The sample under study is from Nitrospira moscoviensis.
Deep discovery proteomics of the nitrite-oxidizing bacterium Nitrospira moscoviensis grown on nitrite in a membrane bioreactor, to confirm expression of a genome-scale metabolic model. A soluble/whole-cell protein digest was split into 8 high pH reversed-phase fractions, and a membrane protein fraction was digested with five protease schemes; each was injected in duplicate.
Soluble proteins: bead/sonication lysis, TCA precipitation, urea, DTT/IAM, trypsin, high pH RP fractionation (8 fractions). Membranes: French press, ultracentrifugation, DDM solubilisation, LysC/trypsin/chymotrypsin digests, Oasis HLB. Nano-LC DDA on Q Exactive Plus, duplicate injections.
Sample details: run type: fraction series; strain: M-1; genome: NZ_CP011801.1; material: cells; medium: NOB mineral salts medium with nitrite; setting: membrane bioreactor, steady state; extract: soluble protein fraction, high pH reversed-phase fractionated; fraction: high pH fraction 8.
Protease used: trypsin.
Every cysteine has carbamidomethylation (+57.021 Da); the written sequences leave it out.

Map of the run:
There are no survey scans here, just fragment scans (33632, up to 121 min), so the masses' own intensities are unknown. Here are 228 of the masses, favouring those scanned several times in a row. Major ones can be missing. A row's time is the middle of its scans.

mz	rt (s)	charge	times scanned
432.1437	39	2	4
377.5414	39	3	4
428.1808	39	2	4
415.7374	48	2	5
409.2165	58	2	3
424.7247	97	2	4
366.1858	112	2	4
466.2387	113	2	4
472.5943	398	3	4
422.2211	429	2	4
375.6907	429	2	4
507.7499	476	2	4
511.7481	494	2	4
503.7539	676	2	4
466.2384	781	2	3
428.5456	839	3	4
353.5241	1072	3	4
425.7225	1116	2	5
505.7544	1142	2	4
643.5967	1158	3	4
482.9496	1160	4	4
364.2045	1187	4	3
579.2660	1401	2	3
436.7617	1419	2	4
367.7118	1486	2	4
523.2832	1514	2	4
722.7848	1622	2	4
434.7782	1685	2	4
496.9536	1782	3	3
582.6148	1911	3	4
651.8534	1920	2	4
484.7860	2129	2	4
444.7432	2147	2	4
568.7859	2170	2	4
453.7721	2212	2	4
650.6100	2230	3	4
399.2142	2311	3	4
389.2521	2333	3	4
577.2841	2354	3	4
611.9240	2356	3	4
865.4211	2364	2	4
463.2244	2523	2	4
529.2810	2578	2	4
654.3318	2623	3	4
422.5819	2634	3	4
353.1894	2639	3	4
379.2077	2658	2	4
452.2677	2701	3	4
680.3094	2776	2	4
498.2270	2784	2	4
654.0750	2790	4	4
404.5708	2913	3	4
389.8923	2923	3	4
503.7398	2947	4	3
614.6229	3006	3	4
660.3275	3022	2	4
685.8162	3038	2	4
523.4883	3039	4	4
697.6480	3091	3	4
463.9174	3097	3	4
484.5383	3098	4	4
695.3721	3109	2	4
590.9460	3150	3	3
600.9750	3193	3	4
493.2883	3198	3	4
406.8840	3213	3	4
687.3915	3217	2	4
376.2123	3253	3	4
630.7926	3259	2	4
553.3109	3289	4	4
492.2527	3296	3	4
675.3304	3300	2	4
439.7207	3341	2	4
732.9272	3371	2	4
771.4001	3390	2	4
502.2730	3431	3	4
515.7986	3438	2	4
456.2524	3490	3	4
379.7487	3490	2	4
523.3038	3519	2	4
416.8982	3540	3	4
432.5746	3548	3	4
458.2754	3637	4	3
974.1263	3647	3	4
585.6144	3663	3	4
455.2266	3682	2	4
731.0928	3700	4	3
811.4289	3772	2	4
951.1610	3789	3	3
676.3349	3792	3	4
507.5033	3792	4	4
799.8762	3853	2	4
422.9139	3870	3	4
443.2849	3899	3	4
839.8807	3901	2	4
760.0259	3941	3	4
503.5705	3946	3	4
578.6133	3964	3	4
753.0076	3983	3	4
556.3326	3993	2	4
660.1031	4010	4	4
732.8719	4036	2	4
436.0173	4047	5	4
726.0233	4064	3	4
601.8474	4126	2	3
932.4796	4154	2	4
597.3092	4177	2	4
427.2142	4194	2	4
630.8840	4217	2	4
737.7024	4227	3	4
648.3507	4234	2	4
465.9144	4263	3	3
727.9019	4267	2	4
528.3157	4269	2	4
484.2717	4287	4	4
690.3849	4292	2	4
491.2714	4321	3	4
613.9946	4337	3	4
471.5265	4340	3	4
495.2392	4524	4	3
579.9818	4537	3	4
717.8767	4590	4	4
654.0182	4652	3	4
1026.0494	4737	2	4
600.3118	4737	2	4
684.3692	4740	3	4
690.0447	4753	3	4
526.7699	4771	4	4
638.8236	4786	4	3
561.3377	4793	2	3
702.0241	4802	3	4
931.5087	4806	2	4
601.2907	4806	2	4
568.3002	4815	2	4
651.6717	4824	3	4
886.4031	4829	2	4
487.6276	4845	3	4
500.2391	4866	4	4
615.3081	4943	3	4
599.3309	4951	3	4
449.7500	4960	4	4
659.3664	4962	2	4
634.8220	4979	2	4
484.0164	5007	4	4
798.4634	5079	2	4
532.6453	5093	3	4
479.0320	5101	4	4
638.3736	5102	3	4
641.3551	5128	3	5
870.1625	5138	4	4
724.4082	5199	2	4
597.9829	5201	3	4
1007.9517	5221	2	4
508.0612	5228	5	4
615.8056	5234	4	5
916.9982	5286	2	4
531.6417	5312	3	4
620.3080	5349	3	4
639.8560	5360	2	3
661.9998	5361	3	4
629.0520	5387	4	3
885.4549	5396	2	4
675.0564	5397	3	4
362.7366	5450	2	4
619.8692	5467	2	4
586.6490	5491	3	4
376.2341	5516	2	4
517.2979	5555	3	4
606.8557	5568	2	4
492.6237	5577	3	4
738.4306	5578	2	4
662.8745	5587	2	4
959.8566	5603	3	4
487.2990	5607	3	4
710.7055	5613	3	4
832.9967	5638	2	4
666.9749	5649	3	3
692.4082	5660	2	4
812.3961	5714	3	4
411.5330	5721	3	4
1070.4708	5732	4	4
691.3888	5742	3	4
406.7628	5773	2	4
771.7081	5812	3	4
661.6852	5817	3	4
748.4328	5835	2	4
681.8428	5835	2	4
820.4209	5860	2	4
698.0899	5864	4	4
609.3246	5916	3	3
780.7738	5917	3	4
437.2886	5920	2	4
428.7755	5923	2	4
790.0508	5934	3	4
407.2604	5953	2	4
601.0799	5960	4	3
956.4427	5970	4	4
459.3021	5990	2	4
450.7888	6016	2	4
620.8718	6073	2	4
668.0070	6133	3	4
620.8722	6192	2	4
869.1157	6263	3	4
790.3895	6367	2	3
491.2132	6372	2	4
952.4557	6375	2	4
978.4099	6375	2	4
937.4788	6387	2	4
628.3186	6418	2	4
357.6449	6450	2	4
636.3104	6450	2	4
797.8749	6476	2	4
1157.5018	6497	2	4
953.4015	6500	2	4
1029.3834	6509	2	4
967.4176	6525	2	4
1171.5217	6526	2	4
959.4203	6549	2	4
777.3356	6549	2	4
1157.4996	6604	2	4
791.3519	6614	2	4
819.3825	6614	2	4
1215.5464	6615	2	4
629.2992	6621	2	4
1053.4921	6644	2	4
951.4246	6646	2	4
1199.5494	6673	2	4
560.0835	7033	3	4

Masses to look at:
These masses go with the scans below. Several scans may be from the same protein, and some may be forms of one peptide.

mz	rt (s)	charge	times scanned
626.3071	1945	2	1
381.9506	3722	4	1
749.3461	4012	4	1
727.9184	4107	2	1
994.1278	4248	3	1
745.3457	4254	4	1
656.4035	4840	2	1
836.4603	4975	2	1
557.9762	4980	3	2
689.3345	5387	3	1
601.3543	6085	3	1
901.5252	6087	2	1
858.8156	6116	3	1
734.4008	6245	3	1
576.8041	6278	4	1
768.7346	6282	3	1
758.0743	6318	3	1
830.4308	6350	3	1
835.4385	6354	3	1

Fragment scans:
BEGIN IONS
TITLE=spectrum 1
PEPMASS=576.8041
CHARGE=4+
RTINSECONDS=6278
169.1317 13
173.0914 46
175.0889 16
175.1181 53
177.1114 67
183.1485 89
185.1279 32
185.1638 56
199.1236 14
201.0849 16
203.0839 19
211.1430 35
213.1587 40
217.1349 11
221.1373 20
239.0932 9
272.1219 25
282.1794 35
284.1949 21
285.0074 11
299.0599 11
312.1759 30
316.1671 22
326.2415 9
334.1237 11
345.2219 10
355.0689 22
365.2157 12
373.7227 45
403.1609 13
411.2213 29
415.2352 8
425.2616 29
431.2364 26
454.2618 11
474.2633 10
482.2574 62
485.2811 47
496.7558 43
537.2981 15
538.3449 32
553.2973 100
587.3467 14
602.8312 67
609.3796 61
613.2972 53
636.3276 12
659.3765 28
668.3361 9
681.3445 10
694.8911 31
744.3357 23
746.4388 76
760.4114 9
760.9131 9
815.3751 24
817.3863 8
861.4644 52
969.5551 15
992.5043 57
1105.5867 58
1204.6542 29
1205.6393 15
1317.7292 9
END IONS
Interpretation: ATPIAEAMMALVLMDHALLHR (prob. 99%)
Protein: Chorismate synthase (aroC, A0A0K2GA01)
Identified fragments: 175.1181 y1; 312.1759 y2; 425.2616 y3; 538.3449 y4; 609.3796 y5; 746.4388 y6; 373.7227 y6^2; 861.4644 y7; 431.2364 y7^2; 992.5043 y8; 496.7558 y8^2; 1105.5867 y9; 553.2973 y9^2; 1204.6542 y10; 602.8312 y10^2; 1317.7292 y11; 659.3765 y11^2; 694.8911 y12^2; 760.4114 y13^2; 173.0914 b2; 454.2618 b5; 365.2157 b4-H2O; 636.3276 b7-H2O; 175.0889 internal AM-CO; 183.1485 internal PI-CO; 185.1279 internal IA; 185.1638 internal LV-CO; 201.0849 internal AE; 203.0839 internal AM; 211.1430 internal PI; 213.1587 internal LV; 272.1219 internal AEA; 282.1794 internal PIA; 284.1949 internal ALV; 316.1671 internal MAL; 326.2415 internal LVL; 334.1237 internal AMM; 403.1609 internal AEAM; 411.2213 internal PIAE; 415.2352 internal MALV; 482.2574 internal PIAEA; 613.2972 internal PIAEAM; 760.9131 y13^2 iso1

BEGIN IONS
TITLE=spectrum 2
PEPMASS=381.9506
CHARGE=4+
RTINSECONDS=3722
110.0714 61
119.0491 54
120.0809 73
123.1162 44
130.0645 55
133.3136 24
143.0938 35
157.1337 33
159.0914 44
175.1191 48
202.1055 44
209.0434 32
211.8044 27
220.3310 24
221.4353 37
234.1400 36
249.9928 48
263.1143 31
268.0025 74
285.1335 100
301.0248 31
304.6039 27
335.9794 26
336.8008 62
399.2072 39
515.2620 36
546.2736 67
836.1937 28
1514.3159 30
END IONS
Interpretation: FHPLIANWFHSR (prob. 90%)
Protein: Putative ATP-dependent DNA helicase Lhr (NITMOv2_1042, A0A0K2G950)
Identified fragments: 175.1191 y1; 399.2072 y3; 546.2736 y4; 285.1335 b2; 110.0714 imm H; 120.0809 imm F; 159.0914 imm W

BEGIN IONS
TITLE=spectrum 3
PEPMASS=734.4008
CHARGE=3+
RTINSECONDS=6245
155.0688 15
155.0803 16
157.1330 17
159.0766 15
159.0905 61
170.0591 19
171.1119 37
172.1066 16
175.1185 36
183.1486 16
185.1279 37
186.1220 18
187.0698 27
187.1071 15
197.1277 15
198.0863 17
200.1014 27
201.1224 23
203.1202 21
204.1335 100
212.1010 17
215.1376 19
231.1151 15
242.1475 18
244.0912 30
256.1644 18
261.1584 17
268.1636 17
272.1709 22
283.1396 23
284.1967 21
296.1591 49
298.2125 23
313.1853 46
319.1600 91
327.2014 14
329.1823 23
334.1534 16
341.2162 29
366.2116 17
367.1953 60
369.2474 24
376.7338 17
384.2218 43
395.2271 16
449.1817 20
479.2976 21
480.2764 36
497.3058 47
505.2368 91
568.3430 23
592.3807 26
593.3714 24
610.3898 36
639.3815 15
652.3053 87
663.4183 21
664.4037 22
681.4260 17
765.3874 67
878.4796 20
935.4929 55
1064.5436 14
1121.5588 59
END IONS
Interpretation: QALALIAAGTGLGEGILFWDGK (prob. 99%)
Protein: Glucokinase (glk, A0A0K2G7X1)
Identified fragments: 204.1335 y2; 319.1600 y3; 505.2368 y4; 652.3053 y5; 765.3874 y6; 878.4796 y7; 935.4929 y8; 1064.5436 y9; 1121.5588 y10; 200.1014 b2; 313.1853 b3; 384.2218 b4; 497.3058 b5; 610.3898 b6; 681.4260 b7; 186.1220 y2-H2O; 187.1071 y2-NH3; 296.1591 b3-NH3; 366.2116 b4-H2O; 367.1953 b4-NH3; 479.2976 b5-H2O; 480.2764 b5-NH3; 592.3807 b6-H2O; 663.4183 b7-H2O; 664.4037 b7-NH3; 172.1066 a2; 157.1330 internal AL-CO; 159.0766 internal GT; 171.1119 internal GL; 185.1279 internal AL; 187.0698 internal GE; 244.0912 internal GEG; 256.1644 internal ALA; 261.1584 internal LF; 284.1967 internal GIL; 298.2125 internal LAL; 329.1823 internal GTGL; 334.1534 internal FW; 369.2474 internal ALAL; 449.1817 internal FWD; 159.0905 imm W

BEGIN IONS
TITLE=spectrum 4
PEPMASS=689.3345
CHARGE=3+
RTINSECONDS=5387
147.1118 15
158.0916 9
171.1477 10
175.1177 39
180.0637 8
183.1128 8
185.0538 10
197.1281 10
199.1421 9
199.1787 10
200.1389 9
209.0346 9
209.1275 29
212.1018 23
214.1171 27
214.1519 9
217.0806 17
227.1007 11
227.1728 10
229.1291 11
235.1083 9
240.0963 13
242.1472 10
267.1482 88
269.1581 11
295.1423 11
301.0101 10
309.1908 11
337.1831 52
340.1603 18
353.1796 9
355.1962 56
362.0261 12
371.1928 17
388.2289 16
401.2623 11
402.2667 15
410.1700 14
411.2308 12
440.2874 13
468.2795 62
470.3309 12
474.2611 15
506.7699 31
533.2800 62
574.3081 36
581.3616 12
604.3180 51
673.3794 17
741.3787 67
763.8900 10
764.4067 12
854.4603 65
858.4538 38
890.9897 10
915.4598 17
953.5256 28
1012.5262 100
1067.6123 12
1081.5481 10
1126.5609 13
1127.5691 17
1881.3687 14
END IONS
Interpretation: FFDESGGMQLVLHAPFGGR as its M+1 isotope (prob. 99%)
Protein: Putative ATP-dependent DNA helicase Lhr (NITMOv2_1042, A0A0K2G950)
Identified fragments: 175.1177 y1; 533.2800 y5; 267.1482 y5^2; 604.3180 y6; 741.3787 y7; 371.1928 y7^2; 854.4603 y8; 953.5256 y9; 763.8900 y15^2; 295.1423 b2; 410.1700 b3; 158.0916 y1-NH3

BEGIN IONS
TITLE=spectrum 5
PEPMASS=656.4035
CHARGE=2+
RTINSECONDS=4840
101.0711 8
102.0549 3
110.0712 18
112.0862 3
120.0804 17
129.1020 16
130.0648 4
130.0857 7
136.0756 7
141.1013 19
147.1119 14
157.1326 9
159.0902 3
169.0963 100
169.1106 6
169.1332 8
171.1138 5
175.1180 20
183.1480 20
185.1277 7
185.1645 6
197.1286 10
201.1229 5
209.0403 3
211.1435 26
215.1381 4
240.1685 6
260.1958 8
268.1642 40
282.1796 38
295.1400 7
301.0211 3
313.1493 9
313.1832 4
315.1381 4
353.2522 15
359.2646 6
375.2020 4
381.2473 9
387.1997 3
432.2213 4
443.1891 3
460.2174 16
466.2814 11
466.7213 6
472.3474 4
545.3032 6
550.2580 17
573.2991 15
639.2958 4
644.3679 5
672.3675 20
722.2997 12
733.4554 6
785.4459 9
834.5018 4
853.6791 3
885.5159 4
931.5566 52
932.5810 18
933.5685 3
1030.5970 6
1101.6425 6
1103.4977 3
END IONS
Interpretation: IPAVPTNFLVIK (prob. 99%)
Protein: Putative ATP-dependent DNA helicase Lhr (NITMOv2_1042, A0A0K2G950)
Identified fragments: 147.1119 y1; 260.1958 y2; 359.2646 y3; 472.3474 y4; 733.4554 y6; 834.5018 y7; 931.5566 y8; 466.2814 y8^2; 211.1435 b2; 282.1796 b3; 381.2473 b4; 129.1020 y1-H2O; 130.0857 y1-NH3; 183.1480 a2; 353.2522 a4; 268.1642 internal PAV; 295.1400 internal PTN-H2O; 313.1493 internal PTN; 375.2020 internal NFL; 460.2174 internal PTNF; 573.2991 internal PTNFL; 672.3675 internal PTNFLV; 120.0804 imm F

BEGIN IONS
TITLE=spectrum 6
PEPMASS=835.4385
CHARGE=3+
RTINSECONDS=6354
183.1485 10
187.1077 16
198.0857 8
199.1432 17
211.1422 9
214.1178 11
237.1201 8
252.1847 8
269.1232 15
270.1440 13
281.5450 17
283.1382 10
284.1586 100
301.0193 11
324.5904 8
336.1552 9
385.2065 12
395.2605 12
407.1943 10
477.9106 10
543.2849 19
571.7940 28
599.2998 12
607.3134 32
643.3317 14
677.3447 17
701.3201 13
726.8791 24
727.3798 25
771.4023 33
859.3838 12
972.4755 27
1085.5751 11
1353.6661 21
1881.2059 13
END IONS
Interpretation: VVMNQETGLLGAASVAAALAAYTP(+15.99)AP as its M+2 isotope (prob. 35%); alternatively VVM(+15.99)NQETGLLGAASVAAALAAYTPAP as its M+2 isotope (prob. 20%); alternatively other (prob. 45%)
These differ only in where the modification sits.
Protein: Glucokinase (glk, A0A0K2G7X1), if the peptide is right
Identified fragments, assuming the first: 187.1077 y2; 199.1432 b2; 701.3201 b6; 859.3838 b8; 972.4755 b9; 1085.5751 b10; 1353.6661 b14-H2O

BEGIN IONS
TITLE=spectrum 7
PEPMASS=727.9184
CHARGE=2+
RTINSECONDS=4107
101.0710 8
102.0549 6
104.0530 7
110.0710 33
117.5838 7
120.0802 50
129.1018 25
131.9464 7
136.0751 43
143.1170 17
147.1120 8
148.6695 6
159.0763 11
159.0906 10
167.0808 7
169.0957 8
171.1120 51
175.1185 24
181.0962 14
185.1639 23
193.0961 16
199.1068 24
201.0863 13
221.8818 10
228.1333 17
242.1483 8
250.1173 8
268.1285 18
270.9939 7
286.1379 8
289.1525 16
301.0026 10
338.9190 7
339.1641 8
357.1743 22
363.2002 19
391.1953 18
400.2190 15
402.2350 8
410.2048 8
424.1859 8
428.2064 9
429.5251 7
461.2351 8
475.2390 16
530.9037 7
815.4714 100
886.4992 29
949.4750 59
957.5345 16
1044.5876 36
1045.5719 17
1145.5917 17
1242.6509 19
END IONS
Interpretation: IVPTSAAPVSLFPR (prob. 90%)
Protein: Putative ATP-dependent DNA helicase Lhr (NITMOv2_1042, A0A0K2G950)
Identified fragments: 175.1185 y1; 815.4714 y7; 886.4992 y8; 957.5345 y9; 1044.5876 y10; 1242.6509 y12; 185.1639 a2; 268.1285 internal PTS-H2O; 286.1379 internal PTS; 357.1743 internal PTSA; 120.0802 imm F

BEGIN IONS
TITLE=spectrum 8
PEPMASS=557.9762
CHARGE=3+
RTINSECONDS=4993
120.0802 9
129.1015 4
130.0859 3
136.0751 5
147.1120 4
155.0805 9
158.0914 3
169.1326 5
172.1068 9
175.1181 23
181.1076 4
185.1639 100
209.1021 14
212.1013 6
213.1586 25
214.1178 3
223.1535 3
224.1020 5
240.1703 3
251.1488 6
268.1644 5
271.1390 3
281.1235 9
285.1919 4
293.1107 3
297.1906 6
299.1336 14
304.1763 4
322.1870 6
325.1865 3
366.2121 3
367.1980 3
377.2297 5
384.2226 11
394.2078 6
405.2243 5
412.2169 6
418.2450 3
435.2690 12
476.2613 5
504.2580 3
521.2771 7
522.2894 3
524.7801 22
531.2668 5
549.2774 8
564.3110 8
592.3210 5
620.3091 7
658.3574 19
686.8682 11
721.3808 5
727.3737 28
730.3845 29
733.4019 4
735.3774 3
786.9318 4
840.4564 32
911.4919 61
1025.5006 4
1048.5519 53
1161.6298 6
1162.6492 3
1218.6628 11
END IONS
Interpretation: VLSGPGLHAIYEFIR (prob. 99%)
Protein: Glucokinase (glk, A0A0K2G7X1)
Identified fragments: 175.1181 y1; 435.2690 y3; 564.3110 y4; 727.3737 y5; 840.4564 y6; 911.4919 y7; 1048.5519 y8; 524.7801 y8^2; 1161.6298 y9; 1218.6628 y10; 658.3574 y11^2; 686.8682 y12^2; 730.3845 y13^2; 786.9318 y14^2; 213.1586 b2; 158.0914 y1-NH3; 418.2450 y3-NH3; 412.2169 y6-NH3^2; 721.3808 y13-H2O^2; 185.1639 a2; 155.0805 internal GP; 181.1076 internal HA-CO; 209.1021 internal HA; 212.1013 internal GPG; 223.1535 internal LH-CO; 251.1488 internal LH; 268.1644 internal PGL; 293.1107 internal YE; 299.1336 internal SGPG; 322.1870 internal LHA; 325.1865 internal GPGL; 405.2243 internal PGLH; 476.2613 internal PGLHA; 120.0802 imm F; 136.0751 imm Y

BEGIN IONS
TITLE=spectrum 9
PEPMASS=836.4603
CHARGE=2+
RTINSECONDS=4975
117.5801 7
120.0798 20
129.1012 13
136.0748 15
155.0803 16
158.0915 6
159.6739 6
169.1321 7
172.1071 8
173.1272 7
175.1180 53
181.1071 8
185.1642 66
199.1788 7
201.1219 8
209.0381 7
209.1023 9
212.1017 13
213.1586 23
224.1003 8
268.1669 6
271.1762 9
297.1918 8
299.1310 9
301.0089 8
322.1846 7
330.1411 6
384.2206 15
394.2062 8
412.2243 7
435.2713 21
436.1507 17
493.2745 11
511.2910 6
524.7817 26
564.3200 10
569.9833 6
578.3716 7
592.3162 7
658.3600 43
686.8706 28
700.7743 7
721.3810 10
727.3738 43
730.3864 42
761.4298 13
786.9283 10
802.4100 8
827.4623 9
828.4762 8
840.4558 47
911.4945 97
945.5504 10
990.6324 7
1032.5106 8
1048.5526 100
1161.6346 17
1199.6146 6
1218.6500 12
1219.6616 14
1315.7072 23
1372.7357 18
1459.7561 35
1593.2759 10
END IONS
Same neutral mass as scan 8, in a different charge state and at about the same time. Shared peaks include that scan's y8, y8^2, y9, y10, y11^2, y12^2, y13^2 and y14^2.
Interpretation: VLSGPGLHAIYEFIR (prob. 99%)
Protein: Glucokinase (glk, A0A0K2G7X1)
Identified fragments: 175.1180 y1; 435.2713 y3; 564.3200 y4; 727.3738 y5; 840.4558 y6; 911.4945 y7; 1048.5526 y8; 524.7817 y8^2; 1161.6346 y9; 1218.6500 y10; 1315.7072 y11; 658.3600 y11^2; 1372.7357 y12; 686.8706 y12^2; 1459.7561 y13; 730.3864 y13^2; 786.9283 y14^2; 213.1586 b2; 511.2910 b6; 761.4298 b8; 945.5504 b10; 158.0915 y1-NH3; 271.1762 y2-NH3; 721.3810 y13-H2O^2; 493.2745 b6-H2O; 1219.6616 b12-H2O; 185.1642 a2; 827.4623 precursor-H2O^2; 155.0803 internal GP; 173.1272 internal LS-CO; 181.1071 internal HA-CO; 201.1219 internal LS; 209.1023 internal HA; 212.1017 internal GPG; 268.1669 internal PGL; 322.1846 internal LHA; 120.0798 imm F; 136.0748 imm Y

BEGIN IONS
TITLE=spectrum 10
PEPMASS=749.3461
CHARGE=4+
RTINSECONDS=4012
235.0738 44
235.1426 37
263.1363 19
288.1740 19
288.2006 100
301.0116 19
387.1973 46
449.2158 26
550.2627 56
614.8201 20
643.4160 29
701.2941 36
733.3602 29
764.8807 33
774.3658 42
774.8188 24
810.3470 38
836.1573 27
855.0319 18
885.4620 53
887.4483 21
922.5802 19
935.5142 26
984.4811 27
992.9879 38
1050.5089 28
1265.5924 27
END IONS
Interpretation: SYRPM(+15.99)PSEGGHADFAPNNDYEIELLR (prob. 60%); alternatively other (prob. 40%)
Protein: Glucokinase (glk, A0A0K2G7X1), if the peptide is right
Identified fragments: 288.2006 y2; 643.4160 y5; 935.5142 y7; 701.2941 b13^2; 774.8188 b14^2; 810.3470 b15^2

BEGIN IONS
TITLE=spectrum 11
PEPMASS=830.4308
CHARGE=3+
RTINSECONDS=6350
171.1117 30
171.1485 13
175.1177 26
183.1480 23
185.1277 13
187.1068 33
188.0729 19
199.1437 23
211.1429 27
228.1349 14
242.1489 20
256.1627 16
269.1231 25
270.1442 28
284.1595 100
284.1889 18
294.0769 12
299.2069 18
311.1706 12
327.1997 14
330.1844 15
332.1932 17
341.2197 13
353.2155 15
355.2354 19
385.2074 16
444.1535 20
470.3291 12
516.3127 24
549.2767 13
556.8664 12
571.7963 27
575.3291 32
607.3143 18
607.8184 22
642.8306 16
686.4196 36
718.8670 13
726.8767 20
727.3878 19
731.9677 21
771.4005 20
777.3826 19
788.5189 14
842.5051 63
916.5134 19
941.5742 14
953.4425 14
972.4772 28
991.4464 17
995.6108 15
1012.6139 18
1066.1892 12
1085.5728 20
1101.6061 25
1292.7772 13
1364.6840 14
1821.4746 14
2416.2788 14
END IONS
Interpretation: VVMNQETGLLGAASVAAALAAYTPAP as its M+3 isotope (prob. 90%)
Protein: Glucokinase (glk, A0A0K2G7X1)
Identified fragments: 187.1068 y2; 284.1595 y3; 385.2074 y4; 199.1437 b2; 330.1844 b3; 972.4772 b9; 1085.5728 b10; 171.1485 a2; 242.1489 internal LGA; 256.1627 internal AAL; 270.1442 internal TPA; 327.1997 internal AAAL; 341.2197 internal GLLG; 355.2354 internal LLGA

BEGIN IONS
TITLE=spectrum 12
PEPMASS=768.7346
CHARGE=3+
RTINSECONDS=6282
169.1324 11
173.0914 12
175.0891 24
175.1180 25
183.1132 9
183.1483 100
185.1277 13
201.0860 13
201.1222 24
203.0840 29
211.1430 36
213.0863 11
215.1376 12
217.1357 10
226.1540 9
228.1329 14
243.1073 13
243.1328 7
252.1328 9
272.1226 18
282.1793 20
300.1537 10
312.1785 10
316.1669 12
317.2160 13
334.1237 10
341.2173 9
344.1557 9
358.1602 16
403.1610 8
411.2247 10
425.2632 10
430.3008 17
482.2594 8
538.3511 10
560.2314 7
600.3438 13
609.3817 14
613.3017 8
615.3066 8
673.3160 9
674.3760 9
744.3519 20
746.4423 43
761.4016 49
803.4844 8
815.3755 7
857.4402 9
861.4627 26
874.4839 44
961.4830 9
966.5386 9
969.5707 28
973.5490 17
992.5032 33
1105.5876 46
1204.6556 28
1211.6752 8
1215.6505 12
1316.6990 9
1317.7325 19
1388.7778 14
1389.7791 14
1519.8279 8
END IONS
Same neutral mass as scan 1, at another charge and at about the same time. Recurring here: scan 1's y4, y5, y6, y7, y8, y9, y10 and y11.
Interpretation: ATPIAEAMMALVLMDHALLHR (prob. 99%)
Protein: Chorismate synthase (aroC, A0A0K2GA01)
Identified fragments: 175.1180 y1; 312.1785 y2; 425.2632 y3; 538.3511 y4; 609.3817 y5; 746.4423 y6; 861.4627 y7; 992.5032 y8; 1105.5876 y9; 1204.6556 y10; 1317.7325 y11; 1388.7778 y12; 1519.8279 y13; 961.4830 y17^2; 173.0914 b2; 252.1328 b3-H2O; 272.1226 internal AEA; 282.1793 internal PIA; 316.1669 internal MAL; 334.1237 internal AMM; 403.1610 internal AEAM; 411.2247 internal PIAE; 482.2594 internal PIAEA; 613.3017 internal PIAEAM; 1389.7791 y12 iso1

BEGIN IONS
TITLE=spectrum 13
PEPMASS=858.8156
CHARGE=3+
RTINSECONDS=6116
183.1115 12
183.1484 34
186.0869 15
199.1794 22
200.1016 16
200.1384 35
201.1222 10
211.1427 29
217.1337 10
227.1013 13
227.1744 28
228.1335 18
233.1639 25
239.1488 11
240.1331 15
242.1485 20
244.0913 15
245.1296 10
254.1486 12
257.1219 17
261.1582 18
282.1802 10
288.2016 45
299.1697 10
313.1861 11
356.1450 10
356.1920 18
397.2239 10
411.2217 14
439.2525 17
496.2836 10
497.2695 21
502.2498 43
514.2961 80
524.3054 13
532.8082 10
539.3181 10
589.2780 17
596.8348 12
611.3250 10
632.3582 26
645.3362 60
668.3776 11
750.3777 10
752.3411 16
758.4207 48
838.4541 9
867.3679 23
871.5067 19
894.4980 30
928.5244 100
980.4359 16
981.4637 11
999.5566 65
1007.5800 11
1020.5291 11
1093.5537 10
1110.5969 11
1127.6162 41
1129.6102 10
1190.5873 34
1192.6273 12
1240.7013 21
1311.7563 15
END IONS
Interpretation: NLQKPLAEIGQAALQAGLLMPELR (prob. 99%)
Protein: Putative ATP-dependent DNA helicase Lhr (NITMOv2_1042, A0A0K2G950)
Identified fragments: 288.2016 y2; 514.2961 y4; 645.3362 y5; 758.4207 y6; 871.5067 y7; 928.5244 y8; 999.5566 y9; 1127.6162 y10; 1240.7013 y11; 1311.7563 y12; 228.1335 b2; 356.1920 b3; 894.4980 b8; 1007.5800 b9; 532.8082 b10^2; 596.8348 b11^2; 632.3582 b12^2; 496.2836 y4-H2O; 497.2695 y4-NH3; 1110.5969 y10-NH3; 200.1384 a2; 183.1484 internal PL-CO; 186.0869 internal GQ; 199.1794 internal LL-CO; 200.1016 internal QA; 211.1427 internal PL; 217.1337 internal LM-CO; 227.1013 internal PE; 227.1744 internal LL; 242.1485 internal LQ; 245.1296 internal LM; 257.1219 internal GQA; 282.1802 internal PLA; 299.1697 internal IGQ; 313.1861 internal ALQ; 411.2217 internal PLAE; 524.3054 internal PLAEI

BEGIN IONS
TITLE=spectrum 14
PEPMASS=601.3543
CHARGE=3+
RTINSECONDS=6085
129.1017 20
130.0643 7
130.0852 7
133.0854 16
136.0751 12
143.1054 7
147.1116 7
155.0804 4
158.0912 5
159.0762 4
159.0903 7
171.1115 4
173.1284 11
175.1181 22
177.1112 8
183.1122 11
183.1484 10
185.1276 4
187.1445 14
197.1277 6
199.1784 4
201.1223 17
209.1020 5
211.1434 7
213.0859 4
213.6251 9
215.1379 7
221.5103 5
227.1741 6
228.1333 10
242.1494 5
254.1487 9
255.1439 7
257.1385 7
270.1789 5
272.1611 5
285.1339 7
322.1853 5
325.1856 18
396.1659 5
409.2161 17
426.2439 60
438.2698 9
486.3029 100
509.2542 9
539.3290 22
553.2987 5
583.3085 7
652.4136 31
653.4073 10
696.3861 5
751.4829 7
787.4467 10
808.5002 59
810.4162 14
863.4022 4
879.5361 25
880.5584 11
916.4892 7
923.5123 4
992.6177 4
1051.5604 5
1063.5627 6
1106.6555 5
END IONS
Interpretation: LSAVDPLNLAGVILPGPR (prob. 99%)
Protein: Putative ATP-dependent DNA helicase Lhr (NITMOv2_1042, A0A0K2G950)
Identified fragments: 175.1181 y1; 426.2439 y4; 213.6251 y4^2; 539.3290 y5; 652.4136 y6; 751.4829 y7; 808.5002 y8; 879.5361 y9; 992.6177 y10; 1106.6555 y11; 201.1223 b2; 272.1611 b3; 583.3085 b6; 696.3861 b7; 810.4162 b8; 923.5123 b9; 1051.5604 b11; 158.0912 y1-NH3; 255.1439 y2-NH3; 409.2161 y4-NH3; 183.1122 b2-H2O; 254.1487 b3-H2O; 173.1284 a2; 155.0804 internal PG; 159.0762 internal SA; 171.1115 internal AV; 183.1484 internal PL-CO; 185.1276 internal LA; 199.1784 internal IL-CO; 211.1434 internal PL; 213.0859 internal DP; 227.1741 internal IL; 228.1333 internal LN; 242.1494 internal LAG; 270.1789 internal GVI; 325.1856 internal PLN; 438.2698 internal PLNL

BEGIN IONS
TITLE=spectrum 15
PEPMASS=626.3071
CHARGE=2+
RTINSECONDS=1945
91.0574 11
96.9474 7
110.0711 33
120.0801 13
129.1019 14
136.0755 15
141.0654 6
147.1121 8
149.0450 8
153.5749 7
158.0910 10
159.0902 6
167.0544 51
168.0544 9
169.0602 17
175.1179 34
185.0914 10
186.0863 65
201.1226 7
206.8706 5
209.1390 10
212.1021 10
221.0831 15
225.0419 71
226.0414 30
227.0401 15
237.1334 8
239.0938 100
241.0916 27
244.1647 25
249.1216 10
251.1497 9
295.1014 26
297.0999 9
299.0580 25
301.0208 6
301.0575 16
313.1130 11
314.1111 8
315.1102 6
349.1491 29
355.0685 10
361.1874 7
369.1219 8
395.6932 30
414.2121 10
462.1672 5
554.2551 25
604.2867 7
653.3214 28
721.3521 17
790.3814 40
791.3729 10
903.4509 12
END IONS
Interpretation: GQYLHVSYER (prob. 99%)
Protein: Glucokinase (glk, A0A0K2G7X1)
Identified fragments: 175.1179 y1; 554.2551 y4; 653.3214 y5; 790.3814 y6; 395.6932 y6^2; 186.0863 b2; 349.1491 b3; 169.0602 b2-NH3; 158.0910 a2; 414.2121 internal YLH; 110.0711 imm H; 136.0755 imm Y

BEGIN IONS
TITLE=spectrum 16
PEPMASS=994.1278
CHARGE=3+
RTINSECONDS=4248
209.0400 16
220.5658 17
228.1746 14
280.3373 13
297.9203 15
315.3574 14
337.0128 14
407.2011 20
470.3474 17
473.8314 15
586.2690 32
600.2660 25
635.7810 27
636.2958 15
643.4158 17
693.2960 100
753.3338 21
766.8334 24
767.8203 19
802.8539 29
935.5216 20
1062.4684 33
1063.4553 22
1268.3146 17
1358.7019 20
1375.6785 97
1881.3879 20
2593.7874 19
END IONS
Interpretation: SYRPMPSEGGHADFAPNNDYEIELLR as its M+2 isotope (prob. 90%)
Protein: Glucokinase (glk, A0A0K2G7X1)
Identified fragments: 643.4158 y5; 935.5216 y7; 1375.6785 y11; 407.2011 b3; 1062.4684 b10; 600.2660 b11^2; 635.7810 b12^2; 693.2960 b13^2; 766.8334 b14^2

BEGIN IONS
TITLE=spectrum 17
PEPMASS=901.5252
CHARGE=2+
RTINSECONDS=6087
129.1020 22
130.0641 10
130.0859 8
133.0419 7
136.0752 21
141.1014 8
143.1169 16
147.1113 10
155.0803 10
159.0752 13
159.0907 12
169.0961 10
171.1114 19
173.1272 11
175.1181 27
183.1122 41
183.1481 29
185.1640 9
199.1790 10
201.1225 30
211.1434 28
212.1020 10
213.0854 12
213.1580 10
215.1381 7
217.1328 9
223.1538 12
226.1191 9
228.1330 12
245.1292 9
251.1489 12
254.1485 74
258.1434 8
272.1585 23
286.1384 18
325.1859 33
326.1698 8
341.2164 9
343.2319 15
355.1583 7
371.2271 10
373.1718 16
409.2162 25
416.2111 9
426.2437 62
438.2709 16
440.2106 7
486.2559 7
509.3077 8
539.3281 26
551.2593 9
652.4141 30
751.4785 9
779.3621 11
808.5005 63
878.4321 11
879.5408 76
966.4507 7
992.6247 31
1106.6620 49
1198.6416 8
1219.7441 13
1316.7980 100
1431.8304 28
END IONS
The same neutral mass as scan 14, at another charge and at about the same time. Recurring here: scan 14's y4, y5, y6, y7, y8, y9, y10 and y11.
Interpretation: LSAVDPLNLAGVILPGPR (prob. 99%)
Protein: Putative ATP-dependent DNA helicase Lhr (NITMOv2_1042, A0A0K2G950)
Identified fragments: 175.1181 y1; 426.2437 y4; 539.3281 y5; 652.4141 y6; 751.4785 y7; 808.5005 y8; 879.5408 y9; 992.6247 y10; 1106.6620 y11; 1219.7441 y12; 1316.7980 y13; 1431.8304 y14; 201.1225 b2; 272.1585 b3; 371.2271 b4; 486.2559 b5; 409.2162 y4-NH3; 183.1122 b2-H2O; 254.1485 b3-H2O; 173.1272 a2; 343.2319 a4; 143.1169 internal AV-CO; 155.0803 internal PG; 159.0752 internal SA; 171.1114 internal AV; 183.1481 internal PL-CO; 185.1640 internal VI-CO; 211.1434 internal PL; 213.0854 internal DP; 213.1580 internal VI; 228.1330 internal LN; 258.1434 internal SAV; 286.1384 internal AVD; 325.1859 internal PLN; 326.1698 internal DPL; 341.2164 internal LNL; 373.1718 internal SAVD; 438.2709 internal PLNL; 440.2106 internal DPLN; 509.3077 internal PLNLA

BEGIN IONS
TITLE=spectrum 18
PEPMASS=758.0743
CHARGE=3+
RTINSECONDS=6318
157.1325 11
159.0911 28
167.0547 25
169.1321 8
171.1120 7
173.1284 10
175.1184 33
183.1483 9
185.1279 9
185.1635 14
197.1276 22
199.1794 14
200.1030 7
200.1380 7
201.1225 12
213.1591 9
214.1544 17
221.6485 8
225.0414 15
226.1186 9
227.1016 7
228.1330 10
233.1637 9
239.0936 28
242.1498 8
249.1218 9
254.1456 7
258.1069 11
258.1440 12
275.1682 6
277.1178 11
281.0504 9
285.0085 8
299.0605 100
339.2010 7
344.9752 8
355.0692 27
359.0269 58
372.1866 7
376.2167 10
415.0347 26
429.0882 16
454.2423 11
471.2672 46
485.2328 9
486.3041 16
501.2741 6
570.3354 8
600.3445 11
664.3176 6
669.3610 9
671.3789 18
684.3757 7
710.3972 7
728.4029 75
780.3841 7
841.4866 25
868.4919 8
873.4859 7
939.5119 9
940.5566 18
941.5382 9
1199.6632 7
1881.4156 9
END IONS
Interpretation: GAEQVIAYVAAGMAVLGTVPAQR (prob. 99%)
Protein: Putative ATP-dependent DNA helicase Lhr (NITMOv2_1042, A0A0K2G950)
Identified fragments: 175.1184 y1; 471.2672 y4; 570.3354 y5; 671.3789 y6; 728.4029 y7; 841.4866 y8; 940.5566 y9; 1199.6632 y12; 258.1069 b3; 485.2328 b5; 669.3610 b7; 454.2423 y4-NH3; 710.3972 y7-H2O; 200.1030 internal AAG; 242.1498 internal VAA; 258.1440 internal GTV

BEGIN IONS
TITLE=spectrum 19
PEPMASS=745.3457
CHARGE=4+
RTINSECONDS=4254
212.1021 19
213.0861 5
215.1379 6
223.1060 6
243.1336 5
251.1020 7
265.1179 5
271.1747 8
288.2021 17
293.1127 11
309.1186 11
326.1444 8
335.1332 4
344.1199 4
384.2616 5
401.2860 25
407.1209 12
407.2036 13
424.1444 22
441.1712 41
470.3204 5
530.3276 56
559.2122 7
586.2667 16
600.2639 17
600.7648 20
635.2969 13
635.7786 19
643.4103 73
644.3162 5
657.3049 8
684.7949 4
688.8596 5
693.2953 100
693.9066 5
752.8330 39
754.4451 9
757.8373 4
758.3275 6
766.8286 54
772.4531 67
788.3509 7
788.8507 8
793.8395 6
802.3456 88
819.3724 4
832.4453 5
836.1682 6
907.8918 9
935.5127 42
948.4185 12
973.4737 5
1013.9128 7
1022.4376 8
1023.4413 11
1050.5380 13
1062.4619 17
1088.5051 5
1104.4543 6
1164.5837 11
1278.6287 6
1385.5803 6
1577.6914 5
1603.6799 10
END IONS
Interpretation: SYRPMPSEGGHADFAPNNDYEIELLR (prob. 99%)
Protein: Glucokinase (glk, A0A0K2G7X1)
Identified fragments: 288.2021 y2; 401.2860 y3; 530.3276 y4; 643.4103 y5; 772.4531 y6; 935.5127 y7; 1050.5380 y8; 1164.5837 y9; 1278.6287 y10; 251.1020 b2; 407.2036 b3; 635.2969 b5; 819.3724 b7; 948.4185 b8; 1062.4619 b10; 600.2639 b11^2; 635.7786 b12^2; 1385.5803 b13; 693.2953 b13^2; 766.8286 b14^2; 1603.6799 b15; 802.3456 b15^2; 907.8918 b17^2; 1022.4376 b19^2; 271.1747 y2-NH3; 384.2616 y3-NH3; 754.4451 y6-H2O; 758.3275 b14-NH3^2; 793.8395 b15-NH3^2; 1013.9128 b19-NH3^2; 223.1060 a2; 212.1021 internal PN; 215.1379 internal EI-CO; 243.1336 internal EI; 265.1179 internal YE-CO; 293.1127 internal YE; 326.1444 internal PNN; 344.1199 internal NND; 441.1712 internal PNND; 600.7648 b11^2 iso1

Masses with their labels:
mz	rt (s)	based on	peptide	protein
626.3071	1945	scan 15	GQYLHVSYER	glk
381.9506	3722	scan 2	FHPLIANWFHSR	Putative ATP-dependent DNA helicase Lhr (A0A0K2G950)
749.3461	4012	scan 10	SYRPM(+15.99)PSEGGHADFAPNNDYEIELLR (uncertain)	glk, if the peptide is right
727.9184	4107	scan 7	IVPTSAAPVSLFPR	Putative ATP-dependent DNA helicase Lhr (A0A0K2G950)
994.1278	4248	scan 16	SYRPMPSEGGHADFAPNNDYEIELLR as its M+2 isotope	glk
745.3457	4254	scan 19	SYRPMPSEGGHADFAPNNDYEIELLR	glk
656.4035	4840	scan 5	IPAVPTNFLVIK	Putative ATP-dependent DNA helicase Lhr (A0A0K2G950)
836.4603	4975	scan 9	VLSGPGLHAIYEFIR	glk
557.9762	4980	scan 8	VLSGPGLHAIYEFIR	glk
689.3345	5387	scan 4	FFDESGGMQLVLHAPFGGR as its M+1 isotope	Putative ATP-dependent DNA helicase Lhr (A0A0K2G950)
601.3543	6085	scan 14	LSAVDPLNLAGVILPGPR	Putative ATP-dependent DNA helicase Lhr (A0A0K2G950)
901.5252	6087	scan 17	LSAVDPLNLAGVILPGPR	Putative ATP-dependent DNA helicase Lhr (A0A0K2G950)
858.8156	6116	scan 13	NLQKPLAEIGQAALQAGLLMPELR	Putative ATP-dependent DNA helicase Lhr (A0A0K2G950)
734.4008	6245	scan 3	QALALIAAGTGLGEGILFWDGK	glk
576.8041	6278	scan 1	ATPIAEAMMALVLMDHALLHR	aroC
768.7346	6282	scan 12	ATPIAEAMMALVLMDHALLHR	aroC
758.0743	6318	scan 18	GAEQVIAYVAAGMAVLGTVPAQR	Putative ATP-dependent DNA helicase Lhr (A0A0K2G950)
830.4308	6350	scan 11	VVMNQETGLLGAASVAAALAAYTPAP as its M+3 isotope	glk
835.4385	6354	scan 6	VVMNQETGLLGAASVAAALAAYTP(+15.99)AP as its M+2 isotope (only a guess)	glk, if the peptide is right

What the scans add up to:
- Scans 2, 4, 5, 7, 13, 14, 17 and 18: 7 peptides of Putative ATP-dependent DNA helicase Lhr (NITMOv2_1042, A0A0K2G950). These scans cover residues 6-17, 91-114, 635-657, 664-682, 1169-1182 and 1396-1425 of its 1451 residues.
- Scans 3, 8, 9, 11, 15, 16 and 19: 5 peptides of Glucokinase (glk, A0A0K2G7X1). These scans cover residues 152-199, 203-227 and 330-355 of its 355 residues. Scans 6 and 10 may belong here too.